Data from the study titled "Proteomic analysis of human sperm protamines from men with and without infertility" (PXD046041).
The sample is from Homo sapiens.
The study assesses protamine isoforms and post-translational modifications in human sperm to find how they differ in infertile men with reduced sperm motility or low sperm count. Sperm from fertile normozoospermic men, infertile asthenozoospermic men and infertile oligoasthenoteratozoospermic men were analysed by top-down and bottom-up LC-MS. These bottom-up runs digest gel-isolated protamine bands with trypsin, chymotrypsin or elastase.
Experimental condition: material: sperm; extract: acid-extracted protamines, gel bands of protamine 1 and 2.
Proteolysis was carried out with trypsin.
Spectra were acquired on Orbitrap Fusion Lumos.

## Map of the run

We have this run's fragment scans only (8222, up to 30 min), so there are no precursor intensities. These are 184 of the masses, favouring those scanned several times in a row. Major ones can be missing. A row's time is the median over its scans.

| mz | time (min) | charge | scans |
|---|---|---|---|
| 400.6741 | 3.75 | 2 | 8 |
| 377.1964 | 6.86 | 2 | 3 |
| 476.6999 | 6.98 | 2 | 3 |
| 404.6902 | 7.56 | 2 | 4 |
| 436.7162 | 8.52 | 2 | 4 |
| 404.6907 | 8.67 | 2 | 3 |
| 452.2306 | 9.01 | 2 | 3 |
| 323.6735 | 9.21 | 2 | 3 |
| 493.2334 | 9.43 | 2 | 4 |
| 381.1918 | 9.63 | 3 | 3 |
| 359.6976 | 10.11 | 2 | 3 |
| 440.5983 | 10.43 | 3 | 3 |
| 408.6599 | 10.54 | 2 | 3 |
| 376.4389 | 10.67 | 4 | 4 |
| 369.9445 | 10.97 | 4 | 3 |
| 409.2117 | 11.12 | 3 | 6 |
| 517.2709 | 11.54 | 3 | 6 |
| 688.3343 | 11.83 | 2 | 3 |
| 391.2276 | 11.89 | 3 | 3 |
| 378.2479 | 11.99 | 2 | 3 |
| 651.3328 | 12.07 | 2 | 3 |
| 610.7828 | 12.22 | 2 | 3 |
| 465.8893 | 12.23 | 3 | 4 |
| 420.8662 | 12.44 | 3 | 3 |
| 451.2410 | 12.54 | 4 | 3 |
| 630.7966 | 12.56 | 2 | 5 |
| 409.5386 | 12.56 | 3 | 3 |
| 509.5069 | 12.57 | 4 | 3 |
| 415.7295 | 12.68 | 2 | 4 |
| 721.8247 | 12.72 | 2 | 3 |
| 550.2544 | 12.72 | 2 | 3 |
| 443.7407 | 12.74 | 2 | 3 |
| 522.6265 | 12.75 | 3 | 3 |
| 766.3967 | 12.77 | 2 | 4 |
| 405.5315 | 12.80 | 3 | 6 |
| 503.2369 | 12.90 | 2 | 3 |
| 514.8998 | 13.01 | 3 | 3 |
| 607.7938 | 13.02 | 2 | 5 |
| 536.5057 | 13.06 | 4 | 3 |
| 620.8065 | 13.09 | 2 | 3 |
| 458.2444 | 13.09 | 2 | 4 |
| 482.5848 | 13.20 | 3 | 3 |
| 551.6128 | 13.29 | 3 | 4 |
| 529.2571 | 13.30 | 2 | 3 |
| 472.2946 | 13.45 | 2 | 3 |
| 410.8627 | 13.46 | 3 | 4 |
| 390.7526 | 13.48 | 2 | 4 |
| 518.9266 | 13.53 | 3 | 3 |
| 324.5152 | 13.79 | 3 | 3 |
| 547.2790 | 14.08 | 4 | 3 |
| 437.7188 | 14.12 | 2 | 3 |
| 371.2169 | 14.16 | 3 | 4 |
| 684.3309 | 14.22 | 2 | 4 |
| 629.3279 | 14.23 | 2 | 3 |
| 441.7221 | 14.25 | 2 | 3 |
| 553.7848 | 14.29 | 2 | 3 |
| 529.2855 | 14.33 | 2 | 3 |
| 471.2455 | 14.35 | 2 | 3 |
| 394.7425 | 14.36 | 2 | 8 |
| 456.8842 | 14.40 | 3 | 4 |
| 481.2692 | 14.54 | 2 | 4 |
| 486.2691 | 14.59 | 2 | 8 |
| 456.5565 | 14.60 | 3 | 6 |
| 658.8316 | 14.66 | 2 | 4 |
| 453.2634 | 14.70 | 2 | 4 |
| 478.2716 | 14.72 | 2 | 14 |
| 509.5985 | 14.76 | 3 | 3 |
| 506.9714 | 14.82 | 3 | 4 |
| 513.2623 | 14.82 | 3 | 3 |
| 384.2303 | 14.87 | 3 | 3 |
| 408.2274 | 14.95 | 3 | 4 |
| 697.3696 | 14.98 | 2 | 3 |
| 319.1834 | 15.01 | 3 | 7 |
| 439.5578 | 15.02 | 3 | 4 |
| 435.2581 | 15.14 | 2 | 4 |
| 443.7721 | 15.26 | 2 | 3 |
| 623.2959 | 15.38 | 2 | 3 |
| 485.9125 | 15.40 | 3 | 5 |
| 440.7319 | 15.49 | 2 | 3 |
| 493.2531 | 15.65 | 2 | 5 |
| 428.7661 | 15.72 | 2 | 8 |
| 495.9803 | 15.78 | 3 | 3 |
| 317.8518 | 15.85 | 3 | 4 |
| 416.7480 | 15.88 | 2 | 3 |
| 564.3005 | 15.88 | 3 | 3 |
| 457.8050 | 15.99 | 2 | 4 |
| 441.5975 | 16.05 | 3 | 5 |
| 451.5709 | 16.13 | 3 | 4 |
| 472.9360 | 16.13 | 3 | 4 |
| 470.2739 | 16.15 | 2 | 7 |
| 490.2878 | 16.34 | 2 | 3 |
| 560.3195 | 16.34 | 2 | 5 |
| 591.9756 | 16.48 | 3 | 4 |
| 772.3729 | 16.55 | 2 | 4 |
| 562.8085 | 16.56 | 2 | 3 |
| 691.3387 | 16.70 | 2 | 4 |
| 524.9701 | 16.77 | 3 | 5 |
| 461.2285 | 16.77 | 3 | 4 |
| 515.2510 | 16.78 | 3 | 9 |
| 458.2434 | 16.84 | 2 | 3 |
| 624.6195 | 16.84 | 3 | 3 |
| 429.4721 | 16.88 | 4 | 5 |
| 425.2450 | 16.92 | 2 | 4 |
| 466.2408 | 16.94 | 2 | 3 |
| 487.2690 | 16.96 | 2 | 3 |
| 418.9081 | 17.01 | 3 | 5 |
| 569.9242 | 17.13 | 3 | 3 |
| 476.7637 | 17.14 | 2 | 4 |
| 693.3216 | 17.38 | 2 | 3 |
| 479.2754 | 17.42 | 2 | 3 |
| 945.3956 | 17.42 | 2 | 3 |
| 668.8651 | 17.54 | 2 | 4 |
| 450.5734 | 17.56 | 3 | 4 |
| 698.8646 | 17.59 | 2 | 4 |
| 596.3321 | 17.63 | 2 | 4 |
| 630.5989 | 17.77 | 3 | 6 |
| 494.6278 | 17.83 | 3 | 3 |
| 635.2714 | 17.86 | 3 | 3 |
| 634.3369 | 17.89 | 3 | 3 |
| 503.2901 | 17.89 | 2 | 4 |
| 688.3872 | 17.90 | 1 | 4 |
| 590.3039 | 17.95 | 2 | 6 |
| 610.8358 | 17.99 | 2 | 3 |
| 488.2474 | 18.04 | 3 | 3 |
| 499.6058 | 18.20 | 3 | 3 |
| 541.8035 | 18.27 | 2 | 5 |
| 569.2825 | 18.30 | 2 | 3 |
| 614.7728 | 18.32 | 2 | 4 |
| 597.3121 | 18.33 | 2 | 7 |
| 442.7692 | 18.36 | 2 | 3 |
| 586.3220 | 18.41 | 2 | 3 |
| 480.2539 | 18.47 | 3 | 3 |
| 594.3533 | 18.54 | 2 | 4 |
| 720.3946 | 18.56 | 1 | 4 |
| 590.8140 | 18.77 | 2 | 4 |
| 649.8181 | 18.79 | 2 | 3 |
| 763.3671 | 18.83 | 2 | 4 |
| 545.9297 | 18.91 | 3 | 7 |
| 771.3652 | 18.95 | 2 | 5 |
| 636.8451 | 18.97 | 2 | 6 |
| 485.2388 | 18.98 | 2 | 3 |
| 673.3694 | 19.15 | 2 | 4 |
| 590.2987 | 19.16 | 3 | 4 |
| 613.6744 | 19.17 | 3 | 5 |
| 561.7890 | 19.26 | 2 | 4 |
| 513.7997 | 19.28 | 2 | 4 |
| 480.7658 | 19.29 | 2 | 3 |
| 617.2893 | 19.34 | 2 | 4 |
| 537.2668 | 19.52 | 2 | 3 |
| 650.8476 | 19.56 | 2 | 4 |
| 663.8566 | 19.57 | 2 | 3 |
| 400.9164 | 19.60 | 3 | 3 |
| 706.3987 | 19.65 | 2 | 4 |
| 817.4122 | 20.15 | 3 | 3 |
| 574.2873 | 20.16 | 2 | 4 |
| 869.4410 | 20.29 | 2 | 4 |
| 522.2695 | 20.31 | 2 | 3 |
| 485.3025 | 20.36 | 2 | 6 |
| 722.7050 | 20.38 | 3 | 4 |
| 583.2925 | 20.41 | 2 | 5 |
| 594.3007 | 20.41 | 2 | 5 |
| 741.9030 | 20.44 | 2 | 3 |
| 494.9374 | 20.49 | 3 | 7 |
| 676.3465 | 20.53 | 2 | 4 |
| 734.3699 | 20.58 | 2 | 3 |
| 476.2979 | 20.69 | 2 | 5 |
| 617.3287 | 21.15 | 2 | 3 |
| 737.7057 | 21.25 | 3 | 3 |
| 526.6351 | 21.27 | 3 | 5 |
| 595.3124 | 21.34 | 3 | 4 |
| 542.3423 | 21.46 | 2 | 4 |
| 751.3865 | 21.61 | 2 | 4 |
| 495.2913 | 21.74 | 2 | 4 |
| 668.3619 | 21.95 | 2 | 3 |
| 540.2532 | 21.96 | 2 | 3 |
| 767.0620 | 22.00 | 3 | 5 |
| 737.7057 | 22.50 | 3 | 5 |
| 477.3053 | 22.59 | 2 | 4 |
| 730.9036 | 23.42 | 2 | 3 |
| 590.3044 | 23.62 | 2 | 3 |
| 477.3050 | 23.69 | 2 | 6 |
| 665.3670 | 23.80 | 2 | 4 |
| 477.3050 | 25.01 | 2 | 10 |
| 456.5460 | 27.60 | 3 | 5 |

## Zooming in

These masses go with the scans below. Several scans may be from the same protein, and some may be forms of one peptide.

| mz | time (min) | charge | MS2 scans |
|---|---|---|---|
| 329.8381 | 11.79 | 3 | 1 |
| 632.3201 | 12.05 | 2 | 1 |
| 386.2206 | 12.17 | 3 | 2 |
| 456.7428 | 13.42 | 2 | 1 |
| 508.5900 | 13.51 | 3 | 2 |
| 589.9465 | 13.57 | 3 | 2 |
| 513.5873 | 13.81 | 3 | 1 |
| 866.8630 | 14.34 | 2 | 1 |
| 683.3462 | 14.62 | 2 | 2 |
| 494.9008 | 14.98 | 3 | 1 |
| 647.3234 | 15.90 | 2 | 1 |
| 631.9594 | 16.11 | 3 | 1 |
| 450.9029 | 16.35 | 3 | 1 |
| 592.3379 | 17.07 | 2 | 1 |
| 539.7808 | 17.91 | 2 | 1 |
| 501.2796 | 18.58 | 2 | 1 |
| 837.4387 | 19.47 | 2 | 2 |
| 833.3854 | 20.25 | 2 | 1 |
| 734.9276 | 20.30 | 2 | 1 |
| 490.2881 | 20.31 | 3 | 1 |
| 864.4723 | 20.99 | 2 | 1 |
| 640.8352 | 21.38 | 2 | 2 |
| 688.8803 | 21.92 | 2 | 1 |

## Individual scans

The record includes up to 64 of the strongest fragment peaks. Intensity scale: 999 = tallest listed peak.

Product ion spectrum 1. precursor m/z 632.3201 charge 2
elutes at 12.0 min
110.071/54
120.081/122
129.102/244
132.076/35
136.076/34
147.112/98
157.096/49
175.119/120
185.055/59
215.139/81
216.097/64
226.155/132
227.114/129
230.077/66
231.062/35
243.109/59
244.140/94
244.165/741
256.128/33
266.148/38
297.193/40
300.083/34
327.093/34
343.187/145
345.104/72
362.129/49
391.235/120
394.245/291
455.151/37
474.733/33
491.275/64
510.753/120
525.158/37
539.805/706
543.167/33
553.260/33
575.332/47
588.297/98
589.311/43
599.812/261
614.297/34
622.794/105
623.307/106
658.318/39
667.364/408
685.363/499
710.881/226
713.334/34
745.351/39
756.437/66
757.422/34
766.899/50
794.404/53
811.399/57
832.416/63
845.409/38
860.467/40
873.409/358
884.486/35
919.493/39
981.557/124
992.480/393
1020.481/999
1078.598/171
Top candidate: SRPETSSQFPK, 99%
Protein: Uncharacterized protein SPEM3 (SPEM3, A0A1B0GUW6)
Fragment assignments: 120.081 = Imm-F; 129.102 = y1-H2O+; 147.112 = y1+; 226.155 = y2-H2O+; 227.114 = b2-NH3+; 244.140 = b2+; 244.165 = y2+; 391.235 = y3+; 510.753 = y9++; 623.307 = prec-H2O++; 658.318 = b6+; 745.351 = b7+; 794.404 = y7+; 845.409 = a8+; 873.409 = b8+; 992.480 = a9+; 1020.481 = b9+

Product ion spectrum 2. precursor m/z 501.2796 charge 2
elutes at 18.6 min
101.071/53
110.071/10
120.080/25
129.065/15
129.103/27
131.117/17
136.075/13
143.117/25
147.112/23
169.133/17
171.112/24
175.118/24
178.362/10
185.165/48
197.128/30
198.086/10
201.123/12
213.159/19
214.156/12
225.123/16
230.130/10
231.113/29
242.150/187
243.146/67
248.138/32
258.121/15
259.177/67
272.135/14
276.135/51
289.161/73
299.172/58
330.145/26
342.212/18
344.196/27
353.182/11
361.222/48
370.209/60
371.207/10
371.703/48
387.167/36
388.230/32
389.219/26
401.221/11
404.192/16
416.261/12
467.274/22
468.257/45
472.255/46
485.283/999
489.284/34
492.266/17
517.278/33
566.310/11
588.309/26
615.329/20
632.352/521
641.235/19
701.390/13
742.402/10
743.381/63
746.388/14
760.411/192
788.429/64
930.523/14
Top candidate: QISRDINR, 60%
Protein: Bridge-like lipid transfer protein family member 3B (BLTP3B, A0JNW5), if the peptide is right
Fragment assignments: 101.071 = a1+; 175.118 = y1+; 201.123 = internal IS; 214.156 = a2+; 225.123 = b2-NH3+; 242.150 = b2+; 243.146 = b4++; 272.135 = y2-NH3+; 289.161 = y2+; 371.703 = y6-H2O++; 467.274 = b4-H2O+; 468.257 = b4-NH3+; 485.283 = b4+; 492.266 = prec-H2O++; 517.278 = y4+; 742.402 = y6-H2O+; 743.381 = y6-NH3+; 760.411 = y6+

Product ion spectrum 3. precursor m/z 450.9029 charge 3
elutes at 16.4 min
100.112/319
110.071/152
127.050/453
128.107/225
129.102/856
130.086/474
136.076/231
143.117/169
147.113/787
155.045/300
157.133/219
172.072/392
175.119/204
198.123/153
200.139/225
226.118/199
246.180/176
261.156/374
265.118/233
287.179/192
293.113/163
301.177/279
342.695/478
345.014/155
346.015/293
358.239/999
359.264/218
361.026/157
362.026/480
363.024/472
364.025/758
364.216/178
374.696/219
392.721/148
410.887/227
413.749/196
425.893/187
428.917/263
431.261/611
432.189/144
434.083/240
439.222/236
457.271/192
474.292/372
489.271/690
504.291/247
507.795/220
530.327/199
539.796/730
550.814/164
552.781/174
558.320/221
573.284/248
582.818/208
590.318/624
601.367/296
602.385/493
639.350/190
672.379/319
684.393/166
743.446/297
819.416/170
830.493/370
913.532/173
Top candidate: GNTTM(ox)DIKDLVK, 99%
Protein: Calcium-binding tyrosine phosphorylation-regulated protein (CABYR, O75952)
Fragment assignments: 129.102 = y1-H2O+; 130.086 = y1-NH3+; 147.113 = y1+; 155.045 = b2-NH3+; 172.072 = b2+; 246.180 = y2+; 358.239 = y6++; 359.264 = y3+; 457.271 = y4-NH3+; 474.292 = y4+; 489.271 = y8++; 507.795 = y9-CH4SO++; 539.796 = y9++; 558.320 = y10-CH4SO++; 590.318 = y10++; 602.385 = y5+; 830.493 = y7+; 913.532 = y8-CH4SO+

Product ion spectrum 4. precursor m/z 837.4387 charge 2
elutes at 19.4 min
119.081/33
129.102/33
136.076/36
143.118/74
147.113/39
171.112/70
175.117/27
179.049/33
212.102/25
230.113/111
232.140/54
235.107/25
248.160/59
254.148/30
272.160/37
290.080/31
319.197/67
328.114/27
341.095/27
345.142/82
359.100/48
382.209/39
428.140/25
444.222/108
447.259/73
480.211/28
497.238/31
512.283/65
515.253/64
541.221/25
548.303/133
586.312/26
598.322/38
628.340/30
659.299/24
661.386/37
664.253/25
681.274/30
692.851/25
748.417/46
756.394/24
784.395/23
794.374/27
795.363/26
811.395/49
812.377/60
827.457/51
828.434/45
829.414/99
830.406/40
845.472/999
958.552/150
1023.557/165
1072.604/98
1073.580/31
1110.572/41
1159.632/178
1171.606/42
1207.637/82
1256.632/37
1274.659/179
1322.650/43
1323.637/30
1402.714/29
Top candidate: GLTQDSNLPSLTQATK, 99%
Protein: Uncharacterized protein SPEM3 (SPEM3, A0A1B0GUW6)
Fragment assignments: 129.102 = y1-H2O+; 143.118 = a2+; 147.113 = y1+; 171.112 = b2+; 212.102 = internal TQ-H2O; 230.113 = internal TQ; 248.160 = y2+; 254.148 = b3-H2O+; 272.160 = b3+; 319.197 = y3+; 345.142 = internal TQD; 382.209 = b4-H2O+; 447.259 = y4+; 497.238 = b5-H2O+; 548.303 = y5+; 598.322 = internal PSLTQA; 661.386 = y6+; 692.851 = y13-H2O++; 748.417 = y7+; 811.395 = b8-H2O+; 812.377 = b8-NH3+; 827.457 = y8-H2O+; 828.434 = prec-H2O++; 845.472 = y8+; 958.552 = y9+; 1072.604 = y10+; 1159.632 = y11+; 1274.659 = y12+; 1402.714 = y13+

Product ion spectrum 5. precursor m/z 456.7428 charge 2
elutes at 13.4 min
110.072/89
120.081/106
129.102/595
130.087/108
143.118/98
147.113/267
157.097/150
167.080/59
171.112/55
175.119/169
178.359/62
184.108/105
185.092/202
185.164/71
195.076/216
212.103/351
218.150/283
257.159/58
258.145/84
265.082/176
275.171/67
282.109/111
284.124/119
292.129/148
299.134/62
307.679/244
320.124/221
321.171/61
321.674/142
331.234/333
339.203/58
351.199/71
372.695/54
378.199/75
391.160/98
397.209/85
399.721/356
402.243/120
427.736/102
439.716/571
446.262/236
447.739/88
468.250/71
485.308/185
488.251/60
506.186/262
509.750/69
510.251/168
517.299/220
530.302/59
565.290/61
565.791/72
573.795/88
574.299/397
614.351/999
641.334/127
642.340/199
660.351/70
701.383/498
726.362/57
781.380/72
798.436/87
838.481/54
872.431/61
Top candidate: NPTDPQLK, 50%; alternatively NPTDPLQK, 5%
Protein: Isoform 2 of Fibroblast growth factor 14 (FGF14, Q92915-2), if the peptide is right
Fragment assignments for the first candidate: 129.102 = y1-H2O+; 130.087 = y1-NH3+; 147.113 = y1+; 184.108 = a2+; 195.076 = b2-NH3+; 212.103 = b2+; 339.203 = internal PQL; 399.721 = y7++; 447.739 = prec-H2O++; 485.308 = y4+; 701.383 = y6+; 798.436 = y7+

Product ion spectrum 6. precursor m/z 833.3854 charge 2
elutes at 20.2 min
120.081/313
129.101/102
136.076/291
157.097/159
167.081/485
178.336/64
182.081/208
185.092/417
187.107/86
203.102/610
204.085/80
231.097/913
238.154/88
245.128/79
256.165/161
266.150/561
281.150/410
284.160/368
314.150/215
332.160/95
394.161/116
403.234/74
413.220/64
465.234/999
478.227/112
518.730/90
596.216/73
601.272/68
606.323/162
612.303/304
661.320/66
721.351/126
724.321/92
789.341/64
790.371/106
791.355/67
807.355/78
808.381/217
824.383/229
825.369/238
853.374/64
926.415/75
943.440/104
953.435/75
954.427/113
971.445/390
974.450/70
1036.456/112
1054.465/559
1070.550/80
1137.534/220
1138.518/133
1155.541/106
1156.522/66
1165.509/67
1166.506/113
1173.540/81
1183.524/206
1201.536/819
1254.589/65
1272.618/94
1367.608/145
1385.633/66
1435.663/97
Top candidate: TEYSDKTTQFPSVY, 99%
Protein: Calcium-binding tyrosine phosphorylation-regulated protein (CABYR, O75952)
Fragment assignments: 120.081 = Imm-F; 136.076 = Imm-Y; 157.097 = internal PS-CO; 167.081 = internal PS-H2O; 182.081 = y1+; 185.092 = internal PS; 187.107 = internal SV; 203.102 = a2+; 231.097 = b2+; 245.128 = internal FP; 266.150 = internal PSV-H2O; 281.150 = y2+; 284.160 = internal PSV; 314.150 = internal FPS-H2O; 332.160 = internal FPS; 394.161 = b3+; 465.234 = y4+; 478.227 = internal TTQF; 518.730 = b9-H2O++; 596.216 = b5+; 601.272 = b10++; 612.303 = y5+; 724.321 = b6+; 807.355 = b7-H2O+; 824.383 = prec-H2O++; 825.369 = b7+; 926.415 = b8+; 1036.456 = b9-H2O+; 1054.465 = b9+; 1070.550 = y9+; 1173.540 = a10+; 1183.524 = b10-H2O+; 1201.536 = b10+; 1254.589 = y11-H2O+; 1272.618 = y11+; 1367.608 = b12-H2O+; 1385.633 = b12+; 1435.663 = y12+

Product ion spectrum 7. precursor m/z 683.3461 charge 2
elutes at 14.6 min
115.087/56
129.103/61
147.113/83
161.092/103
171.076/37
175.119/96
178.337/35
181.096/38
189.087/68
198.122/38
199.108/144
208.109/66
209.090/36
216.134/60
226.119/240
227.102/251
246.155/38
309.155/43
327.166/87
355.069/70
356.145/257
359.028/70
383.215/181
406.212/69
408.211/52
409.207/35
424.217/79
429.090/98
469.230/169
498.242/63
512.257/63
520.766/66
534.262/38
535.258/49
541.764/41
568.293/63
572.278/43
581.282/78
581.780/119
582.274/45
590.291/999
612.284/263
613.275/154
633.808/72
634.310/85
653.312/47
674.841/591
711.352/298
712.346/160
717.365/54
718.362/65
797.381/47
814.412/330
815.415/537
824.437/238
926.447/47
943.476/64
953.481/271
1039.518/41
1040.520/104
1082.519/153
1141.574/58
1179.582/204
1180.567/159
Top candidate: QPTPQPPVDC(cam)VK, 99%
Protein: Loricrin (LORICRIN, P23490)
Fragment assignments: 129.103 = y1-H2O+; 147.113 = y1+; 198.122 = a2+; 208.109 = b2-H2O+; 209.090 = b2-NH3+; 226.119 = b2+; 309.155 = b3-H2O+; 327.166 = b3+; 406.212 = y3+; 409.207 = internal PPVD; 424.217 = b4+; 534.262 = b5-H2O+; 717.365 = y6+; 797.381 = y7-NH3+; 814.412 = y7+; 1039.518 = y9+
Probable co-eluting peptide: TSPEELVNDHAR [z=2] - 175.119 = y1+; 189.087 = b2+; 246.155 = y2+; 383.215 = y3+; 498.242 = y4+; 612.284 = y5+; 711.352 = y6+; 824.437 = y7+; 953.481 = y8+; 1082.519 = y9+; 1179.582 = y10+

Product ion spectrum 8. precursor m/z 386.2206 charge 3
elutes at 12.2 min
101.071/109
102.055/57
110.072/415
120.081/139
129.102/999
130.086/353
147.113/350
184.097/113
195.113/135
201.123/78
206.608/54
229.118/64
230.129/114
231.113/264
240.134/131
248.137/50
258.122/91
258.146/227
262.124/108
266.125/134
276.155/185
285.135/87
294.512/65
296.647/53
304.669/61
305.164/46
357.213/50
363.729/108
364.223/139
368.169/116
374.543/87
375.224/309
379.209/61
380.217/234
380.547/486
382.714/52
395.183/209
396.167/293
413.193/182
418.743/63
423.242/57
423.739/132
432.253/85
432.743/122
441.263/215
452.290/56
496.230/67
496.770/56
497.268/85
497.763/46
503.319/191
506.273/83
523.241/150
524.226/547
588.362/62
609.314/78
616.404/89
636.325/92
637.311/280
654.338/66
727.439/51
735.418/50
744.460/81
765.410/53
Top candidate: QFHQIKVEK, 99%
Protein: Calcium-binding tyrosine phosphorylation-regulated protein (CABYR, O75952)
Fragment assignments: 101.071 = a1+; 102.055 = Imm-E; 110.072 = Imm-H; 120.081 = Imm-F; 129.102 = y1-H2O+; 130.086 = y1-NH3+; 147.113 = y1+; 201.123 = internal VE-CO; 229.118 = internal VE; 248.137 = a2+; 258.122 = b2-H2O+; 258.146 = y2-H2O+; 262.124 = b4-H2O++; 266.125 = internal HQ; 276.155 = y2+; 285.135 = internal FH; 294.512 = y7+++; 357.213 = y3-H2O+; 363.729 = y6-H2O++; 364.223 = y6-NH3++; 375.224 = y3+; 379.209 = internal HQI; 380.217 = prec-H2O+++; 380.547 = prec-NH3+++; 382.714 = b6-H2O++; 395.183 = b3-H2O+; 396.167 = b3-NH3+; 413.193 = b3+; 432.253 = b7-H2O++; 432.743 = b7-NH3++; 441.263 = y7++; 496.770 = b8-H2O++; 503.319 = y4+; 523.241 = b4-H2O+; 524.226 = b4-NH3+; 616.404 = y5+; 636.325 = b5-H2O+; 637.311 = b5-NH3+; 654.338 = b5+; 727.439 = y6-NH3+; 744.460 = y6+; 765.410 = b6-NH3+

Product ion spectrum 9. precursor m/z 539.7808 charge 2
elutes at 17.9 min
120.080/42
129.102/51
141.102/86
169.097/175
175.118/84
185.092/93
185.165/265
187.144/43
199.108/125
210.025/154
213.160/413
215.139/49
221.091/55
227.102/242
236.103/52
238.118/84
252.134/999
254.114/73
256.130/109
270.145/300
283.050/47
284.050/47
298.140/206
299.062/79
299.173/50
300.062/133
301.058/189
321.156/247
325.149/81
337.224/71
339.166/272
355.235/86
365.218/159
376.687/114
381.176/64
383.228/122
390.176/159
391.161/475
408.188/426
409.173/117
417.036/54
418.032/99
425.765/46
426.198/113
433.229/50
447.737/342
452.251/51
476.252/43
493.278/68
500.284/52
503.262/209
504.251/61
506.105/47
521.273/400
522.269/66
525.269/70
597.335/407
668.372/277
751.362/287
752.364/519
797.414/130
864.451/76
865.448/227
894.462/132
Top candidate: (ac)-AAPEAPPLDR, 90%
Protein: Small kinetochore-associated protein (KNSTRN, Q9Y448)
Fragment assignments: 175.118 = y1+; 185.092 = b2+; 299.173 = y5++; 447.737 = y8++; 500.284 = y4+; 597.335 = y5+; 668.372 = y6+; 797.414 = y7+; 894.462 = y8+

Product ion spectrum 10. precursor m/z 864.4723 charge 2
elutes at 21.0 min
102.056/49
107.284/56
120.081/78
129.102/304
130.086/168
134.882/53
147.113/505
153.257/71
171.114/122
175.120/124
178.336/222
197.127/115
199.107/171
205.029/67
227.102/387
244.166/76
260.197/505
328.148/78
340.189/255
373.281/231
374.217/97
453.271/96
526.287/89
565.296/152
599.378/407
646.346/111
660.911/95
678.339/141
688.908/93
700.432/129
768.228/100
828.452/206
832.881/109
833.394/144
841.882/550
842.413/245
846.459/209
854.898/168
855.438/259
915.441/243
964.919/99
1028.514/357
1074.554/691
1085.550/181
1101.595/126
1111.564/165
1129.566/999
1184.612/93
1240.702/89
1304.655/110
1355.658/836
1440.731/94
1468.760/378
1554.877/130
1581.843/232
Top candidate: VALC(cam)N(deam)RAELTPELLK, 90%
Protein: Ropporin-1A (ROPN1, Q9HAT0)
Fragment assignments: 102.056 = Imm-E; 129.102 = y1-H2O+; 130.086 = y1-NH3+; 147.113 = y1+; 171.114 = b2+; 199.107 = internal TP; 227.102 = internal PE; 260.197 = y2+; 340.189 = internal PEL; 373.281 = y3+; 453.271 = internal PELL; 565.296 = b10++; 599.378 = y5+; 678.339 = b12++; 700.432 = y6+; 915.441 = b8+; 1028.514 = b9+; 1111.564 = b10-H2O+; 1129.566 = b10+; 1355.658 = b12+; 1468.760 = b13+; 1581.843 = b14+

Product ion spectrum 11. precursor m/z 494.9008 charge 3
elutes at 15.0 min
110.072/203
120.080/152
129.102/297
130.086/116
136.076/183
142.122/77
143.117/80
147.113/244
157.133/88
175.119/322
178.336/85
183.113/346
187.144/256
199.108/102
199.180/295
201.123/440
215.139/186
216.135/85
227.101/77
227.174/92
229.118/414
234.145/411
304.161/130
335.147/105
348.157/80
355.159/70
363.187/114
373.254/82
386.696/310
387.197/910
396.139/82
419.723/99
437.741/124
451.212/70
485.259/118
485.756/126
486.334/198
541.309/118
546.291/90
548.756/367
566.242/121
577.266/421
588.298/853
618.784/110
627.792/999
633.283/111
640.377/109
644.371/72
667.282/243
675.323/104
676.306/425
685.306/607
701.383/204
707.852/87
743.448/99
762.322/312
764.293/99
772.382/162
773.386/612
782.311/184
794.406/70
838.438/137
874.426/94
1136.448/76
Top candidate: unknown

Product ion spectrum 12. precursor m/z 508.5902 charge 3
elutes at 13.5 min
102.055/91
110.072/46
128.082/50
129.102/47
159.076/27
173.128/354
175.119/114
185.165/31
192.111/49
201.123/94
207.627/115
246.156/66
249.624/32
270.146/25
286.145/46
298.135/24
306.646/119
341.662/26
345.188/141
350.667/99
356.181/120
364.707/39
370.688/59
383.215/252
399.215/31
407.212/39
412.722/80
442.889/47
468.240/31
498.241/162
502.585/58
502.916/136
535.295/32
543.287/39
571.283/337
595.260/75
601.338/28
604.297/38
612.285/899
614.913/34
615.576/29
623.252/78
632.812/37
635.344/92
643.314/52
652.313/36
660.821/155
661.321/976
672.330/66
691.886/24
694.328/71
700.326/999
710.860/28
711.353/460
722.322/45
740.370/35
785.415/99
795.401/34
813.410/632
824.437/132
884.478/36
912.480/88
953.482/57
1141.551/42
Top candidate: RTSPEELVNDHAR, 99%
Protein: Sperm protein associated with the nucleus on the X chromosome C (SPANXC, Q9NY87) (or a close relative)
Fragment assignments: 102.055 = Imm-E; 110.072 = Imm-H; 175.119 = y1+; 192.111 = y3++; 246.156 = y2+; 249.624 = y4++; 286.145 = b5++; 298.135 = y5-NH3++; 306.646 = y5++; 341.662 = b6-H2O++; 345.188 = b3+; 350.667 = b6++; 356.181 = y6++; 383.215 = y3+; 407.212 = b7++; 412.722 = y7++; 468.240 = y8-H2O++; 498.241 = y4+; 502.585 = prec-H2O+++; 502.916 = prec-NH3+++; 543.287 = a5+; 571.283 = b5+; 595.260 = y5-NH3+; 612.285 = y5+; 672.330 = a6+; 694.328 = y6-NH3+; 700.326 = b6+; 711.353 = y6+; 785.415 = a7+; 795.401 = b7-H2O+; 813.410 = b7+; 824.437 = y7+; 884.478 = a8+; 912.480 = b8+; 953.482 = y8+; 1141.551 = b10+

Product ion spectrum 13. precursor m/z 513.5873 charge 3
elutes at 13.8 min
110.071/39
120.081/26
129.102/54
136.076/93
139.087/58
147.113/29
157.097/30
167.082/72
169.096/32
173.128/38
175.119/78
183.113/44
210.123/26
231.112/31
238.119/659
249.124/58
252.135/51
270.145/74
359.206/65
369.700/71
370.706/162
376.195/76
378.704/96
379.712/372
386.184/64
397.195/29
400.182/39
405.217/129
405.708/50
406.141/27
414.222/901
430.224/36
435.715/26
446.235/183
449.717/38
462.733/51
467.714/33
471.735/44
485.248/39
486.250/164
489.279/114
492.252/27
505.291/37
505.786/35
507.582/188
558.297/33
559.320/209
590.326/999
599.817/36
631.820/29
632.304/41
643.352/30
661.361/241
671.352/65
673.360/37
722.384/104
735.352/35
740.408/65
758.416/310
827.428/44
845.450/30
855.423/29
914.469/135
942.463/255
Top candidate: EFM(ox)KQHYLSPSR, 99%
Protein: Epididymal secretory protein E3-beta (EDDM3B, P56851)
Fragment assignments: 110.071 = Imm-H; 120.081 = Imm-F; 136.076 = Imm-Y; 175.119 = y1+; 249.124 = a2+; 359.206 = y3+; 400.182 = b6-H2O++; 406.141 = b3-H2O+; 430.224 = y7++; 446.235 = y4+; 485.248 = y8-H2O++; 492.252 = prec-CH4SO+++; 507.582 = prec-H2O+++; 558.297 = y9++; 559.320 = y5+; 599.817 = y10-CH4SO++; 631.820 = y10++; 722.384 = y6+

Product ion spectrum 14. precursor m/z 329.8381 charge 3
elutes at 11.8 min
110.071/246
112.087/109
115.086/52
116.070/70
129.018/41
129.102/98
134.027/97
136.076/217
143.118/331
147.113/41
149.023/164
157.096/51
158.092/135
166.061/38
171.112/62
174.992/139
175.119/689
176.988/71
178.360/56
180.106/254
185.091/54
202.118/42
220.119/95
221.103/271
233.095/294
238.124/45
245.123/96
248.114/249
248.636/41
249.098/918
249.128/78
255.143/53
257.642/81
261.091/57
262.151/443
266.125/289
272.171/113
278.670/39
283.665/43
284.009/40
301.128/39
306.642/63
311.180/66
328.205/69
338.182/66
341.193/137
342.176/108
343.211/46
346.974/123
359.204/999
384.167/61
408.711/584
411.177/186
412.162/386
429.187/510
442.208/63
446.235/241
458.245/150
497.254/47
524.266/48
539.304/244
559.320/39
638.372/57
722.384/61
Against scan 13, this peptide measures about 551.25 Da lighter. Shared peaks include scan 13's y1+, y3+, y4+, y5+ and y6+.
Top candidate: QHYLSPSR, 99%
Protein: Epididymal secretory protein E3-beta (EDDM3B, P56851)
Fragment assignments: 110.071 = Imm-H; 112.087 = Imm-R-NH3; 136.076 = Imm-Y; 157.096 = internal SP-CO; 158.092 = y1-NH3+; 175.119 = y1+; 180.106 = y3++; 185.091 = internal SP; 245.123 = y2-NH3+; 248.114 = b2-H2O+; 249.098 = b2-NH3+; 262.151 = y2+; 266.125 = b2+; 301.128 = internal HY; 306.642 = b5-NH3++; 341.193 = y3-H2O+; 342.176 = y3-NH3+; 359.204 = y3+; 411.177 = b3-H2O+; 412.162 = b3-NH3+; 429.187 = b3+; 446.235 = y4+; 524.266 = b4-H2O+; 559.320 = y5+; 722.384 = y6+

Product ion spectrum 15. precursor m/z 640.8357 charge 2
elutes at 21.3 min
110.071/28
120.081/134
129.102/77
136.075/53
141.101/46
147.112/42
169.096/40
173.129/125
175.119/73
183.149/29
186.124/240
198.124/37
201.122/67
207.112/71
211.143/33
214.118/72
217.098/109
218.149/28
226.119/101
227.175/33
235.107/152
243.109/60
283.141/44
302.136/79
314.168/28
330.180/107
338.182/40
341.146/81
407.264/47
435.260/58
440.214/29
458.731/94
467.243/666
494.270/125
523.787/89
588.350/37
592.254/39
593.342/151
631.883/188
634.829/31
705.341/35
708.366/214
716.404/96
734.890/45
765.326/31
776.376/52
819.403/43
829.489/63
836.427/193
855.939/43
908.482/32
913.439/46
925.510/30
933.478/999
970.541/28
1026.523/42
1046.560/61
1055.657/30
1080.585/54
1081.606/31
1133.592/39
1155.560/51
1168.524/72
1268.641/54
Top candidate: FSLPQDVGVYR, 99%
Protein: Uncharacterized protein SPEM3 (SPEM3, A0A1B0GUW6)
Fragment assignments: 120.081 = Imm-F; 136.075 = Imm-Y; 173.129 = internal SL-CO; 175.119 = y1+; 183.149 = internal LP-CO; 198.124 = internal PQ-CO; 201.122 = internal SL; 207.112 = a2+; 211.143 = internal LP; 217.098 = b2-H2O+; 226.119 = internal PQ; 235.107 = b2+; 330.180 = b3-H2O+; 338.182 = y2+; 341.146 = internal PQD; 440.214 = internal PQDV; 458.731 = y8-NH3++; 467.243 = y8++; 494.270 = y4+; 523.787 = y9++; 593.342 = y5+; 708.366 = y6+; 819.403 = y7-NH3+; 836.427 = y7+; 933.478 = y8+; 1046.560 = y9+; 1133.592 = y10+

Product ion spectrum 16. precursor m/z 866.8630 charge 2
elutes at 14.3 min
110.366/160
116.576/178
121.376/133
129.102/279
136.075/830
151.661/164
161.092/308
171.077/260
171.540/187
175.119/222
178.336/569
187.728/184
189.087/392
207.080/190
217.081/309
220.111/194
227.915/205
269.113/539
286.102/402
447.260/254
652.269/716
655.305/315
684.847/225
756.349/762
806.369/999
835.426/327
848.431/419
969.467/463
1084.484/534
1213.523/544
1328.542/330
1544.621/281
Top candidate: STDTDEDNVTRTEYS, 99%
Protein: Calcium-binding tyrosine phosphorylation-regulated protein (CABYR, O75952)
Fragment assignments: 136.075 = Imm-Y; 161.092 = a2+; 171.077 = b2-H2O+; 189.087 = b2+; 217.081 = internal TD; 269.113 = y2+; 286.102 = b3-H2O+; 655.305 = y5+; 756.349 = y6+; 969.467 = y8+; 1084.484 = y9+; 1213.523 = y10+; 1328.542 = y11+; 1544.621 = y13+

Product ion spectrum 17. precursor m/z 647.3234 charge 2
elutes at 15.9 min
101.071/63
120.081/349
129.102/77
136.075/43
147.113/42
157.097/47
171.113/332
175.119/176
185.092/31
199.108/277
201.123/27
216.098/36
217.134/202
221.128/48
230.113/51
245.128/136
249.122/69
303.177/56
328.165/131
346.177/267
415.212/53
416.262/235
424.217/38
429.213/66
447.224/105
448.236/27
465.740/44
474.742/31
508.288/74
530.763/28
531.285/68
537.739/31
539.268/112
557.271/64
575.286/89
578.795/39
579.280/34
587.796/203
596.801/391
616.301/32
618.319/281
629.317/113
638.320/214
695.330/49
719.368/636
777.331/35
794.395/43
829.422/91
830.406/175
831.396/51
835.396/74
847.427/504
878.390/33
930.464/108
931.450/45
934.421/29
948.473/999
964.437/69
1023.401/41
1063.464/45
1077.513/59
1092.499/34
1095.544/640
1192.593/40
Top candidate: TPFTQTSDLQR, 99%
Protein: Uncharacterized protein SPEM3 (SPEM3, A0A1B0GUW6)
Fragment assignments: 101.071 = Imm-Q; 120.081 = Imm-F; 171.113 = a2+; 175.119 = y1+; 199.108 = b2+; 217.134 = internal PF-CO; 221.128 = internal FT-CO; 230.113 = internal TQ; 245.128 = internal PF; 249.122 = internal FT; 303.177 = y2+; 328.165 = b3-H2O+; 346.177 = b3+; 415.212 = y7-H2O++; 416.262 = y3+; 424.217 = y7++; 429.213 = b4-H2O+; 447.224 = b4+; 465.740 = y8-H2O++; 474.742 = y8++; 531.285 = y4+; 539.268 = y9-H2O++; 557.271 = b5-H2O+; 575.286 = b5+; 587.796 = y10-H2O++; 596.801 = y10++; 618.319 = y5+; 638.320 = prec-H2O++; 719.368 = y6+; 829.422 = y7-H2O+; 830.406 = y7-NH3+; 847.427 = y7+; 878.390 = b8+; 930.464 = y8-H2O+; 931.450 = y8-NH3+; 948.473 = y8+; 1095.544 = y9+; 1192.593 = y10+

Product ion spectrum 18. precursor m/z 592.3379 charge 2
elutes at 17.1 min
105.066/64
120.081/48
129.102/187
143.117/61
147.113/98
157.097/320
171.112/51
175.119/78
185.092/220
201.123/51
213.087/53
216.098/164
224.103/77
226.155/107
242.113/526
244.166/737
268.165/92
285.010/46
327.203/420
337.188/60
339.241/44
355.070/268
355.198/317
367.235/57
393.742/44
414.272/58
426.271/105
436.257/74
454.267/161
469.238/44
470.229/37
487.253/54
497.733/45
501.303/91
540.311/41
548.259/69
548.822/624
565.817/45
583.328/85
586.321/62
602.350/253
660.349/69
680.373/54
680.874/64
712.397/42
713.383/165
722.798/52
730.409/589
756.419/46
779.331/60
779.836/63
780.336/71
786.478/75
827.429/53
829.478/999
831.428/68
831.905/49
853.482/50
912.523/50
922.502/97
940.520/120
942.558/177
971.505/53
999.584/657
Top candidate: SPGLVQTSGLPK, 99%
Protein: Uncharacterized protein SPEM3 (SPEM3, A0A1B0GUW6)
Fragment assignments: 129.102 = y1-H2O+; 143.117 = internal GL-CO; 147.113 = y1+; 157.097 = a2+; 171.112 = internal GL; 185.092 = b2+; 224.103 = b3-H2O+; 226.155 = y2-H2O+; 242.113 = b3+; 244.166 = y2+; 268.165 = internal PGL; 327.203 = a4+; 337.188 = b4-H2O+; 339.241 = y3-H2O+; 355.198 = b4+; 367.235 = internal PGLV; 414.272 = y4+; 426.271 = a5+; 436.257 = b5-H2O+; 454.267 = b5+; 501.303 = y5+; 540.311 = y11-NH3++; 548.822 = y11++; 583.328 = prec-H2O++; 602.350 = y6+; 712.397 = y7-H2O+; 713.383 = y7-NH3+; 730.409 = y7+; 827.429 = b9+; 829.478 = y8+; 922.502 = b10-H2O+; 942.558 = y9+; 999.584 = y10+

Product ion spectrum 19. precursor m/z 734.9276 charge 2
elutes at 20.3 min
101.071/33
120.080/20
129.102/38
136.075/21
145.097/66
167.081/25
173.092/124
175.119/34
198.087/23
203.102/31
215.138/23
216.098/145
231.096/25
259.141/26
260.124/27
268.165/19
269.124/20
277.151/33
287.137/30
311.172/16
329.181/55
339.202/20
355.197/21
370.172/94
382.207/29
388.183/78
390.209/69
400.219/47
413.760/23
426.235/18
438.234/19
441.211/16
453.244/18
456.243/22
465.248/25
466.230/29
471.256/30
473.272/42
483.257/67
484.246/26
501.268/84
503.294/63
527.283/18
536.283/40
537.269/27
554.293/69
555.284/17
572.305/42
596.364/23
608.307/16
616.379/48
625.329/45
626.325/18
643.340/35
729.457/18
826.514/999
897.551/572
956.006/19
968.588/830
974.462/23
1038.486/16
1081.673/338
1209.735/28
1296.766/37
Top candidate: TASQLAAPIIISQR, 99%
Protein: Isoform 3 of Testis-expressed basic protein 1 (TSBP1, Q5SRN2-3)
Fragment assignments: 101.071 = Imm-Q; 145.097 = a2+; 173.092 = b2+; 175.119 = y1+; 198.087 = internal SQ-H2O; 216.098 = internal SQ; 260.124 = b3+; 269.124 = internal ASQ-H2O; 287.137 = internal ASQ; 311.172 = internal SQL-H2O; 329.181 = internal SQL; 370.172 = b4-H2O+; 388.183 = b4+; 390.209 = y3+; 400.219 = internal ASQL; 413.760 = y7++; 473.272 = a5+; 483.257 = b5-H2O+; 501.268 = b5+; 503.294 = y4+; 554.293 = b6-H2O+; 572.305 = b6+; 596.364 = y11-H2O++; 616.379 = y5+; 625.329 = b7-H2O+; 643.340 = b7+; 729.457 = y6+; 826.514 = y7+; 897.551 = y8+; 968.588 = y9+; 1081.673 = y10+; 1209.735 = y11+; 1296.766 = y12+

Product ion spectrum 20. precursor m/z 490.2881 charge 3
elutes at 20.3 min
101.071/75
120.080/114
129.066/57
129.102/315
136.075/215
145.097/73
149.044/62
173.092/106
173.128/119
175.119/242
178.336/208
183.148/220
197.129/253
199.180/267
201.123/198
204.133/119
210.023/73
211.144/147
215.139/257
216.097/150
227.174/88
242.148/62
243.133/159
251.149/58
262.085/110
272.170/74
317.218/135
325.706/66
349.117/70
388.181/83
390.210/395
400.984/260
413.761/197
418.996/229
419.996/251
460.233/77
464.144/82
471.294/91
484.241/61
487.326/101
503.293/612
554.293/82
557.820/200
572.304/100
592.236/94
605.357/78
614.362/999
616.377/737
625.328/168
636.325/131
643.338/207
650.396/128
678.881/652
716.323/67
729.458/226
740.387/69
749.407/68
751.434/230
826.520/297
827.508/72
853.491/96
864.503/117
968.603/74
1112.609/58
The same neutral mass as scan 19, in a different charge state and at about the same time. The peaks in common include that scan's b7+, y1+, y3+, y4+, y5+, y6+, y7+ and y7++.
Top candidate: TASQLAAPIIISQR, 99%
Protein: Isoform 3 of Testis-expressed basic protein 1 (TSBP1, Q5SRN2-3)
Fragment assignments: 101.071 = Imm-Q; 145.097 = a2+; 173.092 = b2+; 175.119 = y1+; 388.181 = b4+; 390.210 = y3+; 413.761 = y7++; 484.241 = b5-NH3+; 503.293 = y4+; 554.293 = b6-H2O+; 572.304 = b6+; 616.377 = y5+; 625.328 = b7-H2O+; 643.338 = b7+; 729.458 = y6+; 740.387 = b8+; 826.520 = y7+

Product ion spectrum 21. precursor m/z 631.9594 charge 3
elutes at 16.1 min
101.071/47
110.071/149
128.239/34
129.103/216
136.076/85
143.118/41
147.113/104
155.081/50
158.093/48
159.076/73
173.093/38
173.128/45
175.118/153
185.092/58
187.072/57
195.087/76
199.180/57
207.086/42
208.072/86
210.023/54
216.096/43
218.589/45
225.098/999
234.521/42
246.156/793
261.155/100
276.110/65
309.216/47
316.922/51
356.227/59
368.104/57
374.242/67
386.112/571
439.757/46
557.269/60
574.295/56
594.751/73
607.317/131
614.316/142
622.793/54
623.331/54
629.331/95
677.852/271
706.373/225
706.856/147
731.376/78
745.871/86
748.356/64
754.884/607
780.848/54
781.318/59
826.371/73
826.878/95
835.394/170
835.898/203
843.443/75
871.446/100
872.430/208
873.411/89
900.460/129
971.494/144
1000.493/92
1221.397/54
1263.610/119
Top candidate: SHC(cam)PGPGTQ(deam)AGHVVFDAR, 35%
Protein: Uncharacterized protein SPEM3 (SPEM3, A0A1B0GUW6), if the peptide is right
Fragment assignments: 110.071 = Imm-H; 158.093 = y1-NH3+; 175.118 = y1+; 207.086 = b2-H2O+; 225.098 = b2+; 246.156 = y2+; 594.751 = b12++; 607.317 = y5+; 706.856 = y14++; 826.371 = y16-H2O++; 826.878 = y16-NH3++; 835.394 = y16++; 835.898 = y16++ iso1; 843.443 = y7+; 900.460 = y8+; 971.494 = y9+

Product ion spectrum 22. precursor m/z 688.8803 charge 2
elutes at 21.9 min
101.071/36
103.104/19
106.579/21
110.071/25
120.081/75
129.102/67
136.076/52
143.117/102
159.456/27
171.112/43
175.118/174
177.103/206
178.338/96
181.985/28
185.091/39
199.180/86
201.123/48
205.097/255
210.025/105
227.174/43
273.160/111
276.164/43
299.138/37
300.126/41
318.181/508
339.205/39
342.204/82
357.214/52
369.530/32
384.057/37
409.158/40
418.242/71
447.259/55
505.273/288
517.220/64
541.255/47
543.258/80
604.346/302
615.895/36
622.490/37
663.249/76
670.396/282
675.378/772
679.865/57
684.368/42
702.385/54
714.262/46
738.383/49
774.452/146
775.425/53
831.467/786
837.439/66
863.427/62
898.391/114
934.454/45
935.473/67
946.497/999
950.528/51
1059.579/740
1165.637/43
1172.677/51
Top candidate: GFILDGVAVSTAAR, 99%
Protein: Sperm microtubule associated protein 1 (SPMAP1, A8MV24)
Fragment assignments: 120.081 = Imm-F; 143.117 = internal VA-CO; 171.112 = internal VA; 175.118 = y1+; 177.103 = a2+; 199.180 = internal IL-CO; 205.097 = b2+; 227.174 = internal IL; 318.181 = b3+; 342.204 = internal ILD; 357.214 = internal VAVS; 418.242 = y4+; 505.273 = y5+; 604.346 = y6+; 675.378 = y7+; 684.368 = b7-H2O+; 702.385 = b7+; 774.452 = y8+; 831.467 = y9+; 946.497 = y10+; 1059.579 = y11+; 1172.677 = y12+

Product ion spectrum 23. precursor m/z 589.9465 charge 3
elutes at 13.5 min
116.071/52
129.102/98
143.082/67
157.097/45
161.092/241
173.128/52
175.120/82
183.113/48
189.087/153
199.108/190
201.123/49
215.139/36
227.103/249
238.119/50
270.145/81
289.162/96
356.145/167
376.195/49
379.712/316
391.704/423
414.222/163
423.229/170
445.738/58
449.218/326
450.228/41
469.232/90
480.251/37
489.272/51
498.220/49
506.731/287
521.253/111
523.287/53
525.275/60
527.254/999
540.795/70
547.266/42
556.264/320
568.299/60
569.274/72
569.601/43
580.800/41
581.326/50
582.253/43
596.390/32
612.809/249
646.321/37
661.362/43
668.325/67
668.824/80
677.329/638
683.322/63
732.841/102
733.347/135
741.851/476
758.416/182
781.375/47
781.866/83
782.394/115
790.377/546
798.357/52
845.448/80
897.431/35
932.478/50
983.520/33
Top candidate: TSPEELVN(deam)DHARENR, 99%
Protein: Sperm protein associated with the nucleus on the X chromosome C (SPANXC, Q9NY87)
Fragment assignments: 161.092 = a2+; 175.120 = y1+; 189.087 = b2+; 199.108 = internal PE-CO; 227.103 = internal PE; 289.162 = y2+; 356.145 = internal PEE; 391.704 = y6++; 449.218 = y7++; 469.232 = internal PEEL; 498.220 = y8-NH3++; 506.731 = y8++; 527.254 = y13+++; 547.266 = y9-H2O++; 556.264 = y9++; 568.299 = internal PEELV; 612.809 = y10++; 668.325 = y11-H2O++; 668.824 = y11-H2O++ iso1; 677.329 = y11++; 683.322 = internal PEELVN(deam); 732.841 = y12-H2O++; 733.347 = y12-H2O++ iso1; 741.851 = y12++; 781.375 = y13-H2O++; 781.866 = y13-NH3++; 782.394 = y6+; 790.377 = y13++; 897.431 = y7+

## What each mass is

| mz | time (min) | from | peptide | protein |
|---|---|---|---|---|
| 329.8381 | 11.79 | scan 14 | QHYLSPSR | EDDM3B |
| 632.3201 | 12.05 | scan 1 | SRPETSSQFPK | SPEM3 |
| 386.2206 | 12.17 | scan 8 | QFHQIKVEK | CABYR |
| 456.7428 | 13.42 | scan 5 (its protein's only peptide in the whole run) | NPTDPQLK (uncertain) | FGF14, if the peptide is right (rests on one peptide) |
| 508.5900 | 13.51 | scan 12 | RTSPEELVNDHAR | SPANXC (or a close relative) |
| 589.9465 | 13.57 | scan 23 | TSPEELVN(deam)DHARENR | SPANXC |
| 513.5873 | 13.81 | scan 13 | EFM(ox)KQHYLSPSR | EDDM3B |
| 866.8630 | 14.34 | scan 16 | STDTDEDNVTRTEYS | CABYR |
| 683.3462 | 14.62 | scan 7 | QPTPQPPVDC(cam)VK | LORICRIN |
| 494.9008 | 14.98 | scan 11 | unassigned | - |
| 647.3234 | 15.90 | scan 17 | TPFTQTSDLQR | SPEM3 |
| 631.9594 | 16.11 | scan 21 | SHC(cam)PGPGTQ(deam)AGHVVFDAR (only a guess) | SPEM3, if the peptide is right |
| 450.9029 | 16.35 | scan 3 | GNTTM(ox)DIKDLVK | CABYR |
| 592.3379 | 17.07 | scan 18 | SPGLVQTSGLPK | SPEM3 |
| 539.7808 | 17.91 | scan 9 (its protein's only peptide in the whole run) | (ac)-AAPEAPPLDR | KNSTRN (rests on one peptide) |
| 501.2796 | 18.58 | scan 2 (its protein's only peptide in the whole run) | QISRDINR (uncertain) | BLTP3B, if the peptide is right (rests on one peptide) |
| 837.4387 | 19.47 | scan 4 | GLTQDSNLPSLTQATK | SPEM3 |
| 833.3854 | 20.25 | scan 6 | TEYSDKTTQFPSVY | CABYR |
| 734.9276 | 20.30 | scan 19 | TASQLAAPIIISQR | TSBP1 |
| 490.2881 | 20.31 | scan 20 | TASQLAAPIIISQR | TSBP1 |
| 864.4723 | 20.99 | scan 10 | VALC(cam)N(deam)RAELTPELLK | ROPN1 |
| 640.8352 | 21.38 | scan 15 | FSLPQDVGVYR | SPEM3 |
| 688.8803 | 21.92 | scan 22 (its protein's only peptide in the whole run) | GFILDGVAVSTAAR | SPMAP1 (rests on one peptide) |

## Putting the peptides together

- Scans 1, 4, 15, 17 and 18: 5 peptides of Uncharacterized protein SPEM3 (SPEM3, A0A1B0GUW6). These scans cover residues 168-178, 786-796, 893-904, 931-946 and 951-961 of its 1196 residues. Scan 21 may belong here too.
- Scans 3, 6, 8 and 16: 4 peptides of Calcium-binding tyrosine phosphorylation-regulated protein (CABYR, O75952). These scans cover residues 49-69 and 102-126 of its 493 residues.
- Scans 12 and 23: 2 peptides of Sperm protein associated with the nucleus on the X chromosome C (SPANXC, Q9NY87). These scans cover residues 61-76 of its 97 residues. 1 of the peptides could also come from a close relative.
- Scans 13 and 14: 2 peptides of Epididymal secretory protein E3-beta (EDDM3B, P56851). These scans cover residues 32-43 of its 147 residues.